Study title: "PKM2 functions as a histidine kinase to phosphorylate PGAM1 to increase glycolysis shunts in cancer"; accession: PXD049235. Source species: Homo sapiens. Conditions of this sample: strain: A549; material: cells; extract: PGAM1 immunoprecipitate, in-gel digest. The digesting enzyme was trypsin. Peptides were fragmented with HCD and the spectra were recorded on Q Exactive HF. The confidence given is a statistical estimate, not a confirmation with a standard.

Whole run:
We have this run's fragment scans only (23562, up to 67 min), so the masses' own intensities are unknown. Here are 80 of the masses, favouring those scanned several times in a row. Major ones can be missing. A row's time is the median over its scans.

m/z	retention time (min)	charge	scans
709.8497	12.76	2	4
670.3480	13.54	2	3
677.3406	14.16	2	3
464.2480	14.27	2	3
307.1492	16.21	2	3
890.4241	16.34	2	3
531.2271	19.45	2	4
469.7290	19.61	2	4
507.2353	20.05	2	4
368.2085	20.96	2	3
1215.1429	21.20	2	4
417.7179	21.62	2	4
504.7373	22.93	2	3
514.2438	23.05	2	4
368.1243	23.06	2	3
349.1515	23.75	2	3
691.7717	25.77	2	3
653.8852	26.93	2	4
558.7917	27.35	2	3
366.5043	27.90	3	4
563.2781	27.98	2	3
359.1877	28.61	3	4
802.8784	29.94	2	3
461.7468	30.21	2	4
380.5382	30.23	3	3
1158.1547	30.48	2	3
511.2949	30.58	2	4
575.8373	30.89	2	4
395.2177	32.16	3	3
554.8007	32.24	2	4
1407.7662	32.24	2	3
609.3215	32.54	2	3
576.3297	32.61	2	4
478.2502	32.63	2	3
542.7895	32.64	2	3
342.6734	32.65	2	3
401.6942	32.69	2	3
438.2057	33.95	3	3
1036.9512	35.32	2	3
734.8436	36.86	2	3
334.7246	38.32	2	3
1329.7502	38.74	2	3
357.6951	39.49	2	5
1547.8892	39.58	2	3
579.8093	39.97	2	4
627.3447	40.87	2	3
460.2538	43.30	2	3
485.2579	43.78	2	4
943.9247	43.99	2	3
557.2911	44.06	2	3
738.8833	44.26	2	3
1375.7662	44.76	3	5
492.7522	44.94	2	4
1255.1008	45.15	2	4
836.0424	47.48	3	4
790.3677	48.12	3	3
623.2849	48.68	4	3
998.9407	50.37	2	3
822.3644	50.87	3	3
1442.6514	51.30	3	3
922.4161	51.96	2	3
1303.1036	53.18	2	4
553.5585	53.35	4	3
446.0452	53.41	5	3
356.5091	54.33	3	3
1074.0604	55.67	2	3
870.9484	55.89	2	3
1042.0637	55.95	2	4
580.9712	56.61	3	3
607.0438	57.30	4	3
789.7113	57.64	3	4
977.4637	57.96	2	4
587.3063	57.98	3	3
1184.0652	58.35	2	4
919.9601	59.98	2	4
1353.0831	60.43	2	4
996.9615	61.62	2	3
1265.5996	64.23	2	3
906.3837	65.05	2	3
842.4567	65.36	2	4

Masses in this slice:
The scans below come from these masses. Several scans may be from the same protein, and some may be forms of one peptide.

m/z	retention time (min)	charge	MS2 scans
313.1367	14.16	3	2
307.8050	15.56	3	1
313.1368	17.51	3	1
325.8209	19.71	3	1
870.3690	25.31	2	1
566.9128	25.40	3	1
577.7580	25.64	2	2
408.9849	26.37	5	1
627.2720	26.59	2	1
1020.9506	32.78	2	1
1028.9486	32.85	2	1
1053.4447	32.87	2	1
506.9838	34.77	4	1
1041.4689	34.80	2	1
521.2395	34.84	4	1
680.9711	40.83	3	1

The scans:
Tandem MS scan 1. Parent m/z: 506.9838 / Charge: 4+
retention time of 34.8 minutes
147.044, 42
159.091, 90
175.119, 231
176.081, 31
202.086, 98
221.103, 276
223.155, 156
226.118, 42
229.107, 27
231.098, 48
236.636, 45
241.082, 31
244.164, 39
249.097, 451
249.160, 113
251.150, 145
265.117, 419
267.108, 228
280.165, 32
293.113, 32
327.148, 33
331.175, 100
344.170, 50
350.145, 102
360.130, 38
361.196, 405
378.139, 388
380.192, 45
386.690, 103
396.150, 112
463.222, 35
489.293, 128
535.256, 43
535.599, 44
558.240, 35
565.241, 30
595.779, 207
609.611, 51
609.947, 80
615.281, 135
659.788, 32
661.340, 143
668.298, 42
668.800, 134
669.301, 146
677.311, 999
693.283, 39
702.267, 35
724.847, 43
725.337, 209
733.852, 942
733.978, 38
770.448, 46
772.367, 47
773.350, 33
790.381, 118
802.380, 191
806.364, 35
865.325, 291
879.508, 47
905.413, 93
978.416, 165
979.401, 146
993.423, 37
Peaks accounted for: 159.091 = Imm-W; 175.119 = y1; 223.155 = HL-CO internal; 236.636 = y3-NH3 2+; 249.097 = EH-H2O internal; 251.150 = HL internal; 265.117 = a2; 267.108 = EH internal; 293.113 = b2; 331.175 = y5 2+; 344.170 = y2-NH3; 361.196 = y2; 378.139 = EEH-H2O internal; 380.192 = EHL internal; 386.690 = y6-H2O 2+; 396.150 = EEH internal; 489.293 = y3; 535.256 = y12 3+; 595.779 = y9 2+; 661.340 = y5; 668.298 = y10-H2O 2+; 668.800 = y10-NH3 2+; 669.301 = y10-NH3 2+ iso1; 677.311 = y10 2+; 724.847 = y11-H2O 2+; 725.337 = y11-NH3 2+; 733.852 = y11 2+; 772.367 = y6-H2O; 773.350 = y6-NH3; 790.381 = y6; 802.380 = y12 2+; 905.413 = y7
Top hit: YEEHLYERDEGDKWR [high]
From: Glutathione S-transferase class-mu 26 kDa isozyme (P08515, Schistosoma japonicum)

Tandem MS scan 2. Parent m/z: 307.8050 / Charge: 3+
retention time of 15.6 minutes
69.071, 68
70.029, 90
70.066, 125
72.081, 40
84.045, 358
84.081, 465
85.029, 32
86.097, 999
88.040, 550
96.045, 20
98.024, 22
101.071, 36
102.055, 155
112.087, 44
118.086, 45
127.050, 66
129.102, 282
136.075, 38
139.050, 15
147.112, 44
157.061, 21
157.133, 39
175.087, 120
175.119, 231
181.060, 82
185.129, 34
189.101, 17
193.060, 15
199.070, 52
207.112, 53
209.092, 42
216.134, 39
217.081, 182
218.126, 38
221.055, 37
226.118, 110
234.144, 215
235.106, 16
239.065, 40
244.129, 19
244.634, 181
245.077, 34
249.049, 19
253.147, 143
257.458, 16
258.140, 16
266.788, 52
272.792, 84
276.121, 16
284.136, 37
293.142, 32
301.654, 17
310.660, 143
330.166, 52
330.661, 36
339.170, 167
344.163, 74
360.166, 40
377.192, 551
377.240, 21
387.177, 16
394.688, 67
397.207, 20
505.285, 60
Peaks accounted for: 84.045 = Imm-E-H2O; 84.081 = Imm-K-NH3; 88.040 = a1; 102.055 = Imm-E; 112.087 = Imm-R-NH3; 175.119 = y1; 189.101 = y2 2+; 217.081 = a2; 244.634 = y3-NH3 2+; 245.077 = b2; 253.147 = y3 2+; 301.654 = y4-H2O 2+; 310.660 = y4 2+; 330.166 = y5-H2O 2+; 330.661 = y5-NH3 2+; 339.170 = y5 2+; 360.166 = y2-NH3; 377.192 = y2; 394.688 = y6-H2O 2+; 505.285 = y3
Top hit: DEGDKW(+15.99)R [fairly high]
From: Glutathione S-transferase class-mu 26 kDa isozyme (P08515, Schistosoma japonicum)

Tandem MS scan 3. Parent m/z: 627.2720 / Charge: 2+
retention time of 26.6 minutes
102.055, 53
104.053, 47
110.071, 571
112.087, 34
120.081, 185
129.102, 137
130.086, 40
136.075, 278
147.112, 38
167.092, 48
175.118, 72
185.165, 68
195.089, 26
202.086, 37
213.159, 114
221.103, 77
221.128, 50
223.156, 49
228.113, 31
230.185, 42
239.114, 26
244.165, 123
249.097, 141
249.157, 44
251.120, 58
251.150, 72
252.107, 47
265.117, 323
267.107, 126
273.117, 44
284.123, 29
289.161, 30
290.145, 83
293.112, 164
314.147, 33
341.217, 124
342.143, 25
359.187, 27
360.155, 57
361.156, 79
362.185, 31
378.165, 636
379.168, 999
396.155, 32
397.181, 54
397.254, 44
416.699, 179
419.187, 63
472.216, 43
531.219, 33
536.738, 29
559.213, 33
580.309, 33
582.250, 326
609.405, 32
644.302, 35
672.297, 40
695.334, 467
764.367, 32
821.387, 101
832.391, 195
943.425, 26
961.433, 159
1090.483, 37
Peaks accounted for: 102.055 = Imm-E; 110.071 = Imm-H; 112.087 = Imm-R-NH3; 136.075 = Imm-Y; 223.156 = HL-CO internal; 239.114 = EH-CO internal; 249.097 = EH-H2O internal; 251.150 = HL internal; 265.117 = a2; 267.107 = EH internal; 273.117 = y2-NH3; 290.145 = y2; 293.112 = b2; 416.699 = y6 2+; 419.187 = y3; 472.216 = y7-H2O 2+; 531.219 = a4; 536.738 = y8-H2O 2+; 559.213 = b4; 582.250 = y4; 644.302 = a5; 672.297 = b5; 695.334 = y5; 832.391 = y6; 943.425 = y7-H2O; 961.433 = y7; 1090.483 = y8
Top hit: YEEHLYERD [high]
From: Glutathione S-transferase class-mu 26 kDa isozyme (P08515, Schistosoma japonicum)

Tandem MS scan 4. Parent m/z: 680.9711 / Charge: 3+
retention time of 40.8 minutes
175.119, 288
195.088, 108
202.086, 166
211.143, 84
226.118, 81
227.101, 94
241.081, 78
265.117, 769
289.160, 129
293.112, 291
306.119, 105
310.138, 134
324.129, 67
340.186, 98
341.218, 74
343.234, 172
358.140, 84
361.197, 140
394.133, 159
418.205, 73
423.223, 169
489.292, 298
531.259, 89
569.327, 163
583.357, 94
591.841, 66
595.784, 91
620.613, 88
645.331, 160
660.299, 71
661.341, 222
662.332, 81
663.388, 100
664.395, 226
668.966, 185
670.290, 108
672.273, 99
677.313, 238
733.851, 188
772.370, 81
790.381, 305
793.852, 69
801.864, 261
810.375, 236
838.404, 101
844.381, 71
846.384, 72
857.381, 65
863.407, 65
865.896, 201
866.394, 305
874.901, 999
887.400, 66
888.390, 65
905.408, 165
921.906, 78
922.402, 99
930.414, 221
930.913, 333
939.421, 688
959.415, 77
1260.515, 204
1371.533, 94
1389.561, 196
Compared with scan 1, this peptide measures about 15.99 Da heavier. The peaks in common include that scan's y2, y3, y5, y6, y7, y9 2+, y10 2+ and y11 2+. Moved by the same mass, divided by the ion's charge: that scan's y12 2+ to 810.375.
Peaks accounted for: 175.119 = y1; 265.117 = a2; 293.112 = b2; 361.197 = y2; 489.292 = y3; 531.259 = y8 2+; 595.784 = y9 2+; 661.341 = y5; 677.313 = y10 2+; 733.851 = y11 2+; 772.370 = y6-H2O; 790.381 = y6; 801.864 = y12-NH3 2+; 810.375 = y12 2+; 865.896 = y13-H2O 2+; 866.394 = y13-NH3 2+; 874.901 = y13 2+; 887.400 = y7-H2O; 888.390 = y7-NH3; 905.408 = y7; 930.414 = y14-H2O 2+; 930.913 = y14-NH3 2+; 939.421 = y14 2+
Top hit: YEEH(+15.99)LYERDEGDKWR [fairly high]
From: Glutathione S-transferase class-mu 26 kDa isozyme (P08515, Schistosoma japonicum)

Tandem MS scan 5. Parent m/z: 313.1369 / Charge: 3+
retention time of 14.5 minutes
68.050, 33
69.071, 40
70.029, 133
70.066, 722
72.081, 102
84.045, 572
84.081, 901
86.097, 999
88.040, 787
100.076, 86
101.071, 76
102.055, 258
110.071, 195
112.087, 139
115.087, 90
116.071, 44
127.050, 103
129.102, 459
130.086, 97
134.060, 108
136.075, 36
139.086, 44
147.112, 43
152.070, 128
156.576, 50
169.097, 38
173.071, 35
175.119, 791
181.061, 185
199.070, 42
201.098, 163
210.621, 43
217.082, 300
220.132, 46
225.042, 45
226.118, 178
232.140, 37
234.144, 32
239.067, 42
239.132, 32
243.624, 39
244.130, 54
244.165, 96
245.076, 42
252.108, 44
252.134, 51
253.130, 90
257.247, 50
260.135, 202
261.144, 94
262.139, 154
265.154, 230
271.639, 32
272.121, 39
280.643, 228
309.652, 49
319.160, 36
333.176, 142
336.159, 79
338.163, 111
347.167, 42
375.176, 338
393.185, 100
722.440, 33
Peaks accounted for: 84.045 = Imm-E-H2O; 84.081 = Imm-K-NH3; 88.040 = a1; 102.055 = Imm-E; 112.087 = Imm-R-NH3; 175.119 = y1; 217.082 = a2; 245.076 = b2; 261.144 = y3 2+; 309.652 = y4-H2O 2+; 338.163 = y5-H2O 2+; 347.167 = y5 2+; 375.176 = y2-H2O; 393.185 = y2
Top hit: DEGDKW(+31.99)R [very low]
From: Glutathione S-transferase class-mu 26 kDa isozyme (P08515, Schistosoma japonicum), if the peptide is right

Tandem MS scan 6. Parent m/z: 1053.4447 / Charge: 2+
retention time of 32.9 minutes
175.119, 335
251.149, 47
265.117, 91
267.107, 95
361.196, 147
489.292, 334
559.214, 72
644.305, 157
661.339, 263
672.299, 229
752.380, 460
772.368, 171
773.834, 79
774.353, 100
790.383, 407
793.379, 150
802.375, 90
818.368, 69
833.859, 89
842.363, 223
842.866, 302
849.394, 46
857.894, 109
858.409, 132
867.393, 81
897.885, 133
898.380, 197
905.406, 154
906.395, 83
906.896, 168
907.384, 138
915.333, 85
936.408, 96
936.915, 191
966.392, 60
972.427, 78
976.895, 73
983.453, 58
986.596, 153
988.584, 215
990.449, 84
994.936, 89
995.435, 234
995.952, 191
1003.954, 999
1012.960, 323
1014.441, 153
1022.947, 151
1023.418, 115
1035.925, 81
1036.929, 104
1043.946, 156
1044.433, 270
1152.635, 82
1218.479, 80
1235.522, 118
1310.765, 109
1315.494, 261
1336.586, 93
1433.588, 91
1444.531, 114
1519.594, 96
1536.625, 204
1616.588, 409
Peaks accounted for: 175.119 = y1; 251.149 = HL internal; 265.117 = a2; 267.107 = EH internal; 361.196 = y2; 489.292 = y3; 559.214 = b4; 644.305 = y5-NH3; 661.339 = y5; 672.299 = b5; 772.368 = y6-H2O; 773.834 = y11 2+; 790.383 = y6; 833.859 = y12-NH3 2+; 842.363 = y12 2+; 842.866 = y12 2+ iso1; 897.885 = y13-H2O 2+; 898.380 = y13-NH3 2+; 905.406 = y7; 906.896 = y13 2+; 915.333 = b6; 1003.954 = prec-H3PO4 2+; 1043.946 = prec-H2O 2+; 1044.433 = prec-NH3 2+; 1315.494 = b9; 1433.588 = y10; 1444.531 = b10; 1616.588 = b12
Top hit: YEEHLY(+79.97)ERDEGDKWR picked at isotope +1 [high]
From: Glutathione S-transferase class-mu 26 kDa isozyme (P08515, Schistosoma japonicum)

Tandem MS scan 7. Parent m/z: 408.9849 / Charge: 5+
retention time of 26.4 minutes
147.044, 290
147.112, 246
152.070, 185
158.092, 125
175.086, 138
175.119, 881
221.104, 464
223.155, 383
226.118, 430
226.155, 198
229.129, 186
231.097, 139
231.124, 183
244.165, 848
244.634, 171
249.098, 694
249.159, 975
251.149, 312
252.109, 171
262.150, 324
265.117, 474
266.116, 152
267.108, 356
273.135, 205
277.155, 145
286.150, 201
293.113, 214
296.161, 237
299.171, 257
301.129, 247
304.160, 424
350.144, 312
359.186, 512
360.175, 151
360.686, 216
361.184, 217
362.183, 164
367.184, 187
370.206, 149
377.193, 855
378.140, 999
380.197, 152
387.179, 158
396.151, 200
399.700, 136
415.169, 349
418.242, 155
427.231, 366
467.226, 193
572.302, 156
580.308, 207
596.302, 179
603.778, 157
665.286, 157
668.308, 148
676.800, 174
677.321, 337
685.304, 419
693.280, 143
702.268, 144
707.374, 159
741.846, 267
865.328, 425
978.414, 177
Peaks accounted for: 158.092 = y1-NH3; 175.119 = y1; 244.634 = y3-NH3 2+; 265.117 = a2; 293.113 = b2; 377.193 = y2; 603.778 = y9 2+; 676.800 = y10-NH3 2+; 685.304 = y10 2+; 741.846 = y11 2+
Top hit: YEEHLYERDEGDKW(+15.99)R [low]
From: Glutathione S-transferase class-mu 26 kDa isozyme (P08515, Schistosoma japonicum), if the peptide is right

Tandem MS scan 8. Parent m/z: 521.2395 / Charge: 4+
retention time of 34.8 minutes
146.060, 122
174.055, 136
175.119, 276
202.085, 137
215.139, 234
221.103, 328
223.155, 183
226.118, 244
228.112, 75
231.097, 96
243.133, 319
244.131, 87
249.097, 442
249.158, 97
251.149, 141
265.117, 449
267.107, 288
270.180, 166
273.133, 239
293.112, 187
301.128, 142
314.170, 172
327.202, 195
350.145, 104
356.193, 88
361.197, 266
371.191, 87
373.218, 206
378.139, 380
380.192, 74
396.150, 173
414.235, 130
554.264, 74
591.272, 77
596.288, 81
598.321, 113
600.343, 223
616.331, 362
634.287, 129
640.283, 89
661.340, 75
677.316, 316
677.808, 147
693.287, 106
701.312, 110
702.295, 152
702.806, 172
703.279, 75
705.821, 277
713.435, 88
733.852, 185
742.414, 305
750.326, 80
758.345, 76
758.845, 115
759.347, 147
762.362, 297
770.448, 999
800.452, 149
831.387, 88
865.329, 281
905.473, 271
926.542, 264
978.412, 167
Peaks accounted for: 175.119 = y1; 265.117 = a2; 293.112 = b2; 361.197 = y2; 554.264 = y12 3+; 661.340 = y4; 702.295 = b11-H2O 2+; 705.821 = y10 2+; 762.362 = y11 2+
Top hit: YEEHLYERDEGDK(+57.02)WR [very low] / YEEH(+57.02)LYERDEGDKWR [very low] / YEEHLYERDE(+57.02)GDKWR [very low] / YEEHLYE(+57.02)RDEGDKWR [very low]
From: Glutathione S-transferase class-mu 26 kDa isozyme (P08515, Schistosoma japonicum), if the peptide is right

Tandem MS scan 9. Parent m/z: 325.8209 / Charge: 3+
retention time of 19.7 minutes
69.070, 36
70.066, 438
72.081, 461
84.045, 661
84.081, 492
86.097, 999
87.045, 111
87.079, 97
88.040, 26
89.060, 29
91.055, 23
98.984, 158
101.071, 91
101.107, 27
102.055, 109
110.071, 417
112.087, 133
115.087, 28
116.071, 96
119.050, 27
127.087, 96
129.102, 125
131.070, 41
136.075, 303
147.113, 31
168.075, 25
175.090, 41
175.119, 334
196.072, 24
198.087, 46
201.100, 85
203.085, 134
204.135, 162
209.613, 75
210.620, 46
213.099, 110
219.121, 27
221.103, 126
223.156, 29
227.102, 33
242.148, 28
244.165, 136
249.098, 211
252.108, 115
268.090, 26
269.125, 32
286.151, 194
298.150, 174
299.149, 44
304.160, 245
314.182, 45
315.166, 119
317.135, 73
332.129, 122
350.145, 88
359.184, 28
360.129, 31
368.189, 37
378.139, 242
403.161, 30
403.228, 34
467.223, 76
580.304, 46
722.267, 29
Peaks accounted for: 84.045 = Imm-E-H2O; 86.097 = Imm-L/I; 102.055 = a1; 110.071 = Imm-H; 112.087 = Imm-R-NH3; 136.075 = Imm-Y; 175.119 = y1; 286.151 = y2-H2O; 304.160 = y2; 359.184 = y5 2+; 378.139 = b3-H2O; 467.223 = y3; 580.304 = y4
Top hit: EEHLYER [high]
From: Glutathione S-transferase class-mu 26 kDa isozyme (P08515, Schistosoma japonicum)

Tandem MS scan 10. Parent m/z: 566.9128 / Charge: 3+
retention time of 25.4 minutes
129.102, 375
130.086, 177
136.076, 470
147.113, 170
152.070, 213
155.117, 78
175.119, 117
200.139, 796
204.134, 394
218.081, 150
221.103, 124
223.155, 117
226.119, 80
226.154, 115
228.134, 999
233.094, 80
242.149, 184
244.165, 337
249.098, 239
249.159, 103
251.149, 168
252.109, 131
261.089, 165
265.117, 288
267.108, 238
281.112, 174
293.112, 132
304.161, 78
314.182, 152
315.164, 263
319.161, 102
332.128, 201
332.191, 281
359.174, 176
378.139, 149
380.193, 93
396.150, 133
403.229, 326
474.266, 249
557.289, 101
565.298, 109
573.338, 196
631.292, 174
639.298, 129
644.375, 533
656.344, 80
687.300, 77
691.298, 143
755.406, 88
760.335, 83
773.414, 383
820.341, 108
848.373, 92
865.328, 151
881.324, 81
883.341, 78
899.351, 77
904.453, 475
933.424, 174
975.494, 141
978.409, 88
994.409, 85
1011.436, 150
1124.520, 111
Peaks accounted for: 129.102 = y1-H2O; 130.086 = y1-NH3; 136.076 = Imm-Y; 147.113 = y1; 265.117 = a2; 293.112 = b2; 319.161 = y3; 848.373 = y7; 994.409 = y8-NH3; 1011.436 = y8; 1124.520 = y9
Top hit: YEEH(+15.99)LYERDEGDK [very low]
From: Glutathione S-transferase class-mu 26 kDa isozyme (P08515, Schistosoma japonicum), if the peptide is right

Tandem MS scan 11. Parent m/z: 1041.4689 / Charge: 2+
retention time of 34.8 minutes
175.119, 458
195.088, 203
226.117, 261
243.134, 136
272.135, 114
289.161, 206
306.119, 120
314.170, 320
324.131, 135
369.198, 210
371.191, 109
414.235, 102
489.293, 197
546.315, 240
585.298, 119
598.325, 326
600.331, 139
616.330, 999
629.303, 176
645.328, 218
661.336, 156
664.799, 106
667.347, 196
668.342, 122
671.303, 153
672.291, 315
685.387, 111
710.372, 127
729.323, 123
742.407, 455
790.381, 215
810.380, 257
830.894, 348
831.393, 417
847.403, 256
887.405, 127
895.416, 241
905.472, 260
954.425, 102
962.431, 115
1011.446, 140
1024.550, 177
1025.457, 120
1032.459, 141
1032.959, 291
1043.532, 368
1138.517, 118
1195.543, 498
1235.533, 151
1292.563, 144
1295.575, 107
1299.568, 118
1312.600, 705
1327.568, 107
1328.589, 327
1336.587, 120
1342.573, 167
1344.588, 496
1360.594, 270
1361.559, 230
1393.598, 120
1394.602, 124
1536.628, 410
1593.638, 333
Peaks accounted for: 175.119 = y1; 546.315 = y3; 661.336 = y4; 672.291 = b5; 830.894 = y12 2+; 831.393 = y12 2+ iso1; 847.403 = y6; 895.416 = y13 2+; 962.431 = y7; 1032.459 = prec-H2O 2+; 1032.959 = prec-NH3 2+; 1235.533 = b9; 1536.628 = b12
Top hit: YEEHLYERDEGDK(+57.02)WR [low] / YEEHLYERDE(+57.02)GDKWR [very low] / YEEH(+57.02)LYERDEGDKWR [very low]
From: Glutathione S-transferase class-mu 26 kDa isozyme (P08515, Schistosoma japonicum), if the peptide is right

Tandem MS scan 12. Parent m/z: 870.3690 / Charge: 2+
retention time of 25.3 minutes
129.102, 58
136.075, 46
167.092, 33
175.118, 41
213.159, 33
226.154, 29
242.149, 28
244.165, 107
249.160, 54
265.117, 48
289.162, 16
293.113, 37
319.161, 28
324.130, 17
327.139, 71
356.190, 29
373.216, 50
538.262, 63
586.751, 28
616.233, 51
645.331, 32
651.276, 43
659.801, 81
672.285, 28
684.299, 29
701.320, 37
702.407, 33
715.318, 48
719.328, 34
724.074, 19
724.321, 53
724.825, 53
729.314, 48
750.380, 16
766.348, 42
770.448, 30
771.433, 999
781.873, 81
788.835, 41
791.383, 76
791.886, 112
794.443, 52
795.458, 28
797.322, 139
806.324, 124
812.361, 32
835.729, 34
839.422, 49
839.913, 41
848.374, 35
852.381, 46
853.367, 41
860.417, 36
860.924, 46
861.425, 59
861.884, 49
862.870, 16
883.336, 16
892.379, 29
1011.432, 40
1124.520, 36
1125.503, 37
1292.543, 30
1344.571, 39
Compared with scan 4, the neutral mass is about 301.17 Da lighter. Shared peaks include that scan's b2. Moved by the same mass, divided by the ion's charge: scan 4's y12 2+ to 659.801 (y10 2+ here), y13 2+ to 724.321 (y11 2+ here), y14 2+ to 788.835 (y12 2+ here).
Peaks accounted for: 129.102 = y1-H2O; 136.075 = Imm-Y; 265.117 = a2; 293.113 = b2; 319.161 = y3; 616.233 = b4; 659.801 = y10 2+; 701.320 = y6-H2O; 715.318 = y11-H2O 2+; 719.328 = y6; 724.321 = y11 2+; 724.825 = y11 2+ iso1; 729.314 = b5; 788.835 = y12 2+; 797.322 = b12 2+; 848.374 = y7; 892.379 = b6; 1011.432 = y8; 1124.520 = y9; 1292.543 = b9
Top hit: YEEH(+57.02)LYERDEGDK [medium]
From: Glutathione S-transferase class-mu 26 kDa isozyme (P08515, Schistosoma japonicum), if the peptide is right

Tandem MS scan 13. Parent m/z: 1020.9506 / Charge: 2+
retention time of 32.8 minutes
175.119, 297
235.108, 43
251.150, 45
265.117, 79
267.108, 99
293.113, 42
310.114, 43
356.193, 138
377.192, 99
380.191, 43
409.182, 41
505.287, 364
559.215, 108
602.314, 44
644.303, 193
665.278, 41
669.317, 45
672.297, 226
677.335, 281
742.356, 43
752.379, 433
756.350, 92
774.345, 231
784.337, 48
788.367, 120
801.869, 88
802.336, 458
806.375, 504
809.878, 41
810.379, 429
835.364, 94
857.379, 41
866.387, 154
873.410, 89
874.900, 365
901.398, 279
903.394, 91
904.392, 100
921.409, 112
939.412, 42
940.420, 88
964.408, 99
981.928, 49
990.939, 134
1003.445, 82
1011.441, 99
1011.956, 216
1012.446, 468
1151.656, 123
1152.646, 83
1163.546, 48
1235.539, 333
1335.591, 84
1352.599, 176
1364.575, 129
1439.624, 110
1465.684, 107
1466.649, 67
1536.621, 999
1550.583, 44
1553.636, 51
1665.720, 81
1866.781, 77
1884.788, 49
Same neutral mass as scan 4, in a different charge state, but 8 min earlier. A modification may sit on another residue here, which would move the fragments between the two sites. The peaks in common include scan 4's b2, y1, y12 2+, y13 2+ and y14 2+.
Peaks accounted for: 175.119 = y1; 251.150 = HL internal; 265.117 = a2; 267.108 = EH internal; 293.113 = b2; 377.192 = y2; 380.191 = EHL internal; 505.287 = y3; 559.215 = b4; 644.303 = a5; 672.297 = b5; 677.335 = y5; 788.367 = y6-H2O; 801.869 = y12-NH3 2+; 806.375 = y6; 810.379 = y12 2+; 835.364 = b6; 866.387 = y13-NH3 2+; 874.900 = y13 2+; 903.394 = y7-H2O; 904.392 = y7-H2O iso1; 921.409 = y7; 939.412 = y14 2+; 964.408 = b7; 1011.956 = prec-H2O 2+; 1012.446 = prec-NH3 2+; 1235.539 = b9; 1364.575 = b10; 1536.621 = b12; 1866.781 = b14
Top hit: YEEHLYERDEGDKW(+15.99)R [fairly high]
From: Glutathione S-transferase class-mu 26 kDa isozyme (P08515, Schistosoma japonicum)

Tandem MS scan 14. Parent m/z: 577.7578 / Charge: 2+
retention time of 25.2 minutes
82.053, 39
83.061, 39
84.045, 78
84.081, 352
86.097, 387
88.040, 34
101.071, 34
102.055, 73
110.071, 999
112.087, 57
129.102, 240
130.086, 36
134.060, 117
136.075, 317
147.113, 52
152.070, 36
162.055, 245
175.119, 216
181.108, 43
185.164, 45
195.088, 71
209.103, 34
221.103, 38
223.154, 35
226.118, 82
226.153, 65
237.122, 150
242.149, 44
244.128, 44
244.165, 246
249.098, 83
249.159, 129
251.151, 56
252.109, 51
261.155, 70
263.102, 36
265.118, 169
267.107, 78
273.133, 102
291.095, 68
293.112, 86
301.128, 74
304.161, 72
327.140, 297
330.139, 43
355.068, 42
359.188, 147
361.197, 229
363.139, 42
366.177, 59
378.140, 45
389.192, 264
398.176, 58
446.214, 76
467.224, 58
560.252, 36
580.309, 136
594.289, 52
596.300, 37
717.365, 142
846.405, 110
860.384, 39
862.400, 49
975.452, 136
Peaks accounted for: none
Top hit: unassigned

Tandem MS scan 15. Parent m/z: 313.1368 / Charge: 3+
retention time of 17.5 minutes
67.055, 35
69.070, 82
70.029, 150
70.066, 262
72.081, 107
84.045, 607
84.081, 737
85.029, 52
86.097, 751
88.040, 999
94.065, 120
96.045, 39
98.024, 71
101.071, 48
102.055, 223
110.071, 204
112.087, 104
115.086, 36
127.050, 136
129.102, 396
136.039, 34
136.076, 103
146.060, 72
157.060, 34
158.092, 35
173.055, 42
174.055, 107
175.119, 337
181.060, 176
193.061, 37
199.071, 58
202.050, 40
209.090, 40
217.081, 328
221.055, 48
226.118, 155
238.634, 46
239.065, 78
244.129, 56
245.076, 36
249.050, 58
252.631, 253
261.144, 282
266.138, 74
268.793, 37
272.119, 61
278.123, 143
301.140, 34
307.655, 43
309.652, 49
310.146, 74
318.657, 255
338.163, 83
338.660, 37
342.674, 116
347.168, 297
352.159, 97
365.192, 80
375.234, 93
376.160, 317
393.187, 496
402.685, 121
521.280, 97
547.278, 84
Against scan 2, the neutral mass is about 16.00 Da heavier. Recurring here: that scan's b2 and y1. Shifted by that mass, divided by the ion's charge: that scan's y2 to 393.187, y3 to 521.280, y3 2+ to 261.144, y4 2+ to 318.657, y5 2+ to 347.168.
Peaks accounted for: 84.045 = Imm-E-H2O; 84.081 = Imm-K-NH3; 88.040 = a1; 102.055 = Imm-E; 112.087 = Imm-R-NH3; 158.092 = y1-NH3; 175.119 = y1; 217.081 = a2; 245.076 = b2; 252.631 = y3-NH3 2+; 261.144 = y3 2+; 309.652 = y4-H2O 2+; 310.146 = y4-NH3 2+; 318.657 = y4 2+; 338.163 = y5-H2O 2+; 347.168 = y5 2+; 376.160 = y2-NH3; 393.187 = y2; 402.685 = y6-H2O 2+; 521.280 = y3
Top hit: DEGDKW(+31.99)R [fairly high]
From: Glutathione S-transferase class-mu 26 kDa isozyme (P08515, Schistosoma japonicum)

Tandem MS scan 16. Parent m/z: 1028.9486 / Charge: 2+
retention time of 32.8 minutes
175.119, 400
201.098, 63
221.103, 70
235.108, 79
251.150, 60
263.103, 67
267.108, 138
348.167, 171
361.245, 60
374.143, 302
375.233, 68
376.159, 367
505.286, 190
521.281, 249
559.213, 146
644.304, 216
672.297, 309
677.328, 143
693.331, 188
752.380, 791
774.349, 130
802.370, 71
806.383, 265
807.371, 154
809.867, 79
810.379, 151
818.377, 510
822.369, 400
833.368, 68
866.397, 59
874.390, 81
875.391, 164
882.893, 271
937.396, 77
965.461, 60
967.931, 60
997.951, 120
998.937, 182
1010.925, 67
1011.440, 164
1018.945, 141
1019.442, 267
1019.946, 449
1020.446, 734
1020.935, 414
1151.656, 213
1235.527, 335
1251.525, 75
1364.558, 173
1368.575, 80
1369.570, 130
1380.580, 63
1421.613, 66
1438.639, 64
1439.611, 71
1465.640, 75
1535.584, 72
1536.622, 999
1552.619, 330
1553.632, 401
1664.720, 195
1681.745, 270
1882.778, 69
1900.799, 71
Against scan 1, this peptide measures about 31.98 Da heavier. Shared peaks include that scan's y1. Shifted by that mass, divided by the ion's charge: that scan's y3 to 521.281, y5 to 693.331, y6 to 822.369, y7 to 937.396, y12 2+ to 818.377.
Peaks accounted for: 175.119 = y1; 251.150 = HL internal; 267.108 = EH internal; 376.159 = y2-NH3; 521.281 = y3; 559.213 = b4; 644.304 = a5; 672.297 = b5; 693.331 = y5; 809.867 = y12-NH3 2+; 818.377 = y12 2+; 822.369 = y6; 874.390 = y13-NH3 2+; 882.893 = y13 2+; 937.396 = y7; 1019.946 = prec-H2O 2+; 1020.446 = prec-NH3 2+; 1235.527 = b9; 1364.558 = b10; 1368.575 = y10-NH3; 1369.570 = y10-NH3 iso1; 1536.622 = b12; 1664.720 = b13; 1882.778 = b14
Top hit: YEEHLYERDEGDKW(+31.99)R [fairly high]
From: Glutathione S-transferase class-mu 26 kDa isozyme (P08515, Schistosoma japonicum)

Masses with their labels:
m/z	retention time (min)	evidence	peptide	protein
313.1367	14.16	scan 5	DEGDKW(+31.99)R (only a guess)	Glutathione S-transferase class-mu 26 kDa isozyme (P08515), if the peptide is right
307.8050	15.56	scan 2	DEGDKW(+15.99)R	Glutathione S-transferase class-mu 26 kDa isozyme (P08515)
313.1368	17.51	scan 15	DEGDKW(+31.99)R	Glutathione S-transferase class-mu 26 kDa isozyme (P08515)
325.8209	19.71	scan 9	EEHLYER	Glutathione S-transferase class-mu 26 kDa isozyme (P08515)
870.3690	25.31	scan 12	YEEH(+57.02)LYERDEGDK (uncertain)	Glutathione S-transferase class-mu 26 kDa isozyme (P08515), if the peptide is right
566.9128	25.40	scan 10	YEEH(+15.99)LYERDEGDK (only a guess)	Glutathione S-transferase class-mu 26 kDa isozyme (P08515), if the peptide is right
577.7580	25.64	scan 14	unlabelled	-
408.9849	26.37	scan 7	YEEHLYERDEGDKW(+15.99)R (only a guess)	Glutathione S-transferase class-mu 26 kDa isozyme (P08515), if the peptide is right
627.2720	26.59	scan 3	YEEHLYERD	Glutathione S-transferase class-mu 26 kDa isozyme (P08515)
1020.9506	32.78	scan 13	YEEHLYERDEGDKW(+15.99)R	Glutathione S-transferase class-mu 26 kDa isozyme (P08515)
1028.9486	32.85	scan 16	YEEHLYERDEGDKW(+31.99)R	Glutathione S-transferase class-mu 26 kDa isozyme (P08515)
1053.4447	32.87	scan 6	YEEHLY(+79.97)ERDEGDKWR picked at isotope +1	Glutathione S-transferase class-mu 26 kDa isozyme (P08515)
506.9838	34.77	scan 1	YEEHLYERDEGDKWR	Glutathione S-transferase class-mu 26 kDa isozyme (P08515)
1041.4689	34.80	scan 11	YEEHLYERDEGDK(+57.02)WR (only a guess)	Glutathione S-transferase class-mu 26 kDa isozyme (P08515), if the peptide is right
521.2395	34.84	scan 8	YEEHLYERDEGDK(+57.02)WR (only a guess)	Glutathione S-transferase class-mu 26 kDa isozyme (P08515), if the peptide is right
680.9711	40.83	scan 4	YEEH(+15.99)LYERDEGDKWR	Glutathione S-transferase class-mu 26 kDa isozyme (P08515)

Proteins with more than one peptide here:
- Scans 1, 2, 3, 4, 6, 9, 13, 15 and 16: 4 peptides of Glutathione S-transferase class-mu 26 kDa isozyme (P08515, Schistosoma japonicum). These scans cover residues 28-42 of its 218 residues. Scans 5, 7, 8, 10, 11 and 12 may belong here too.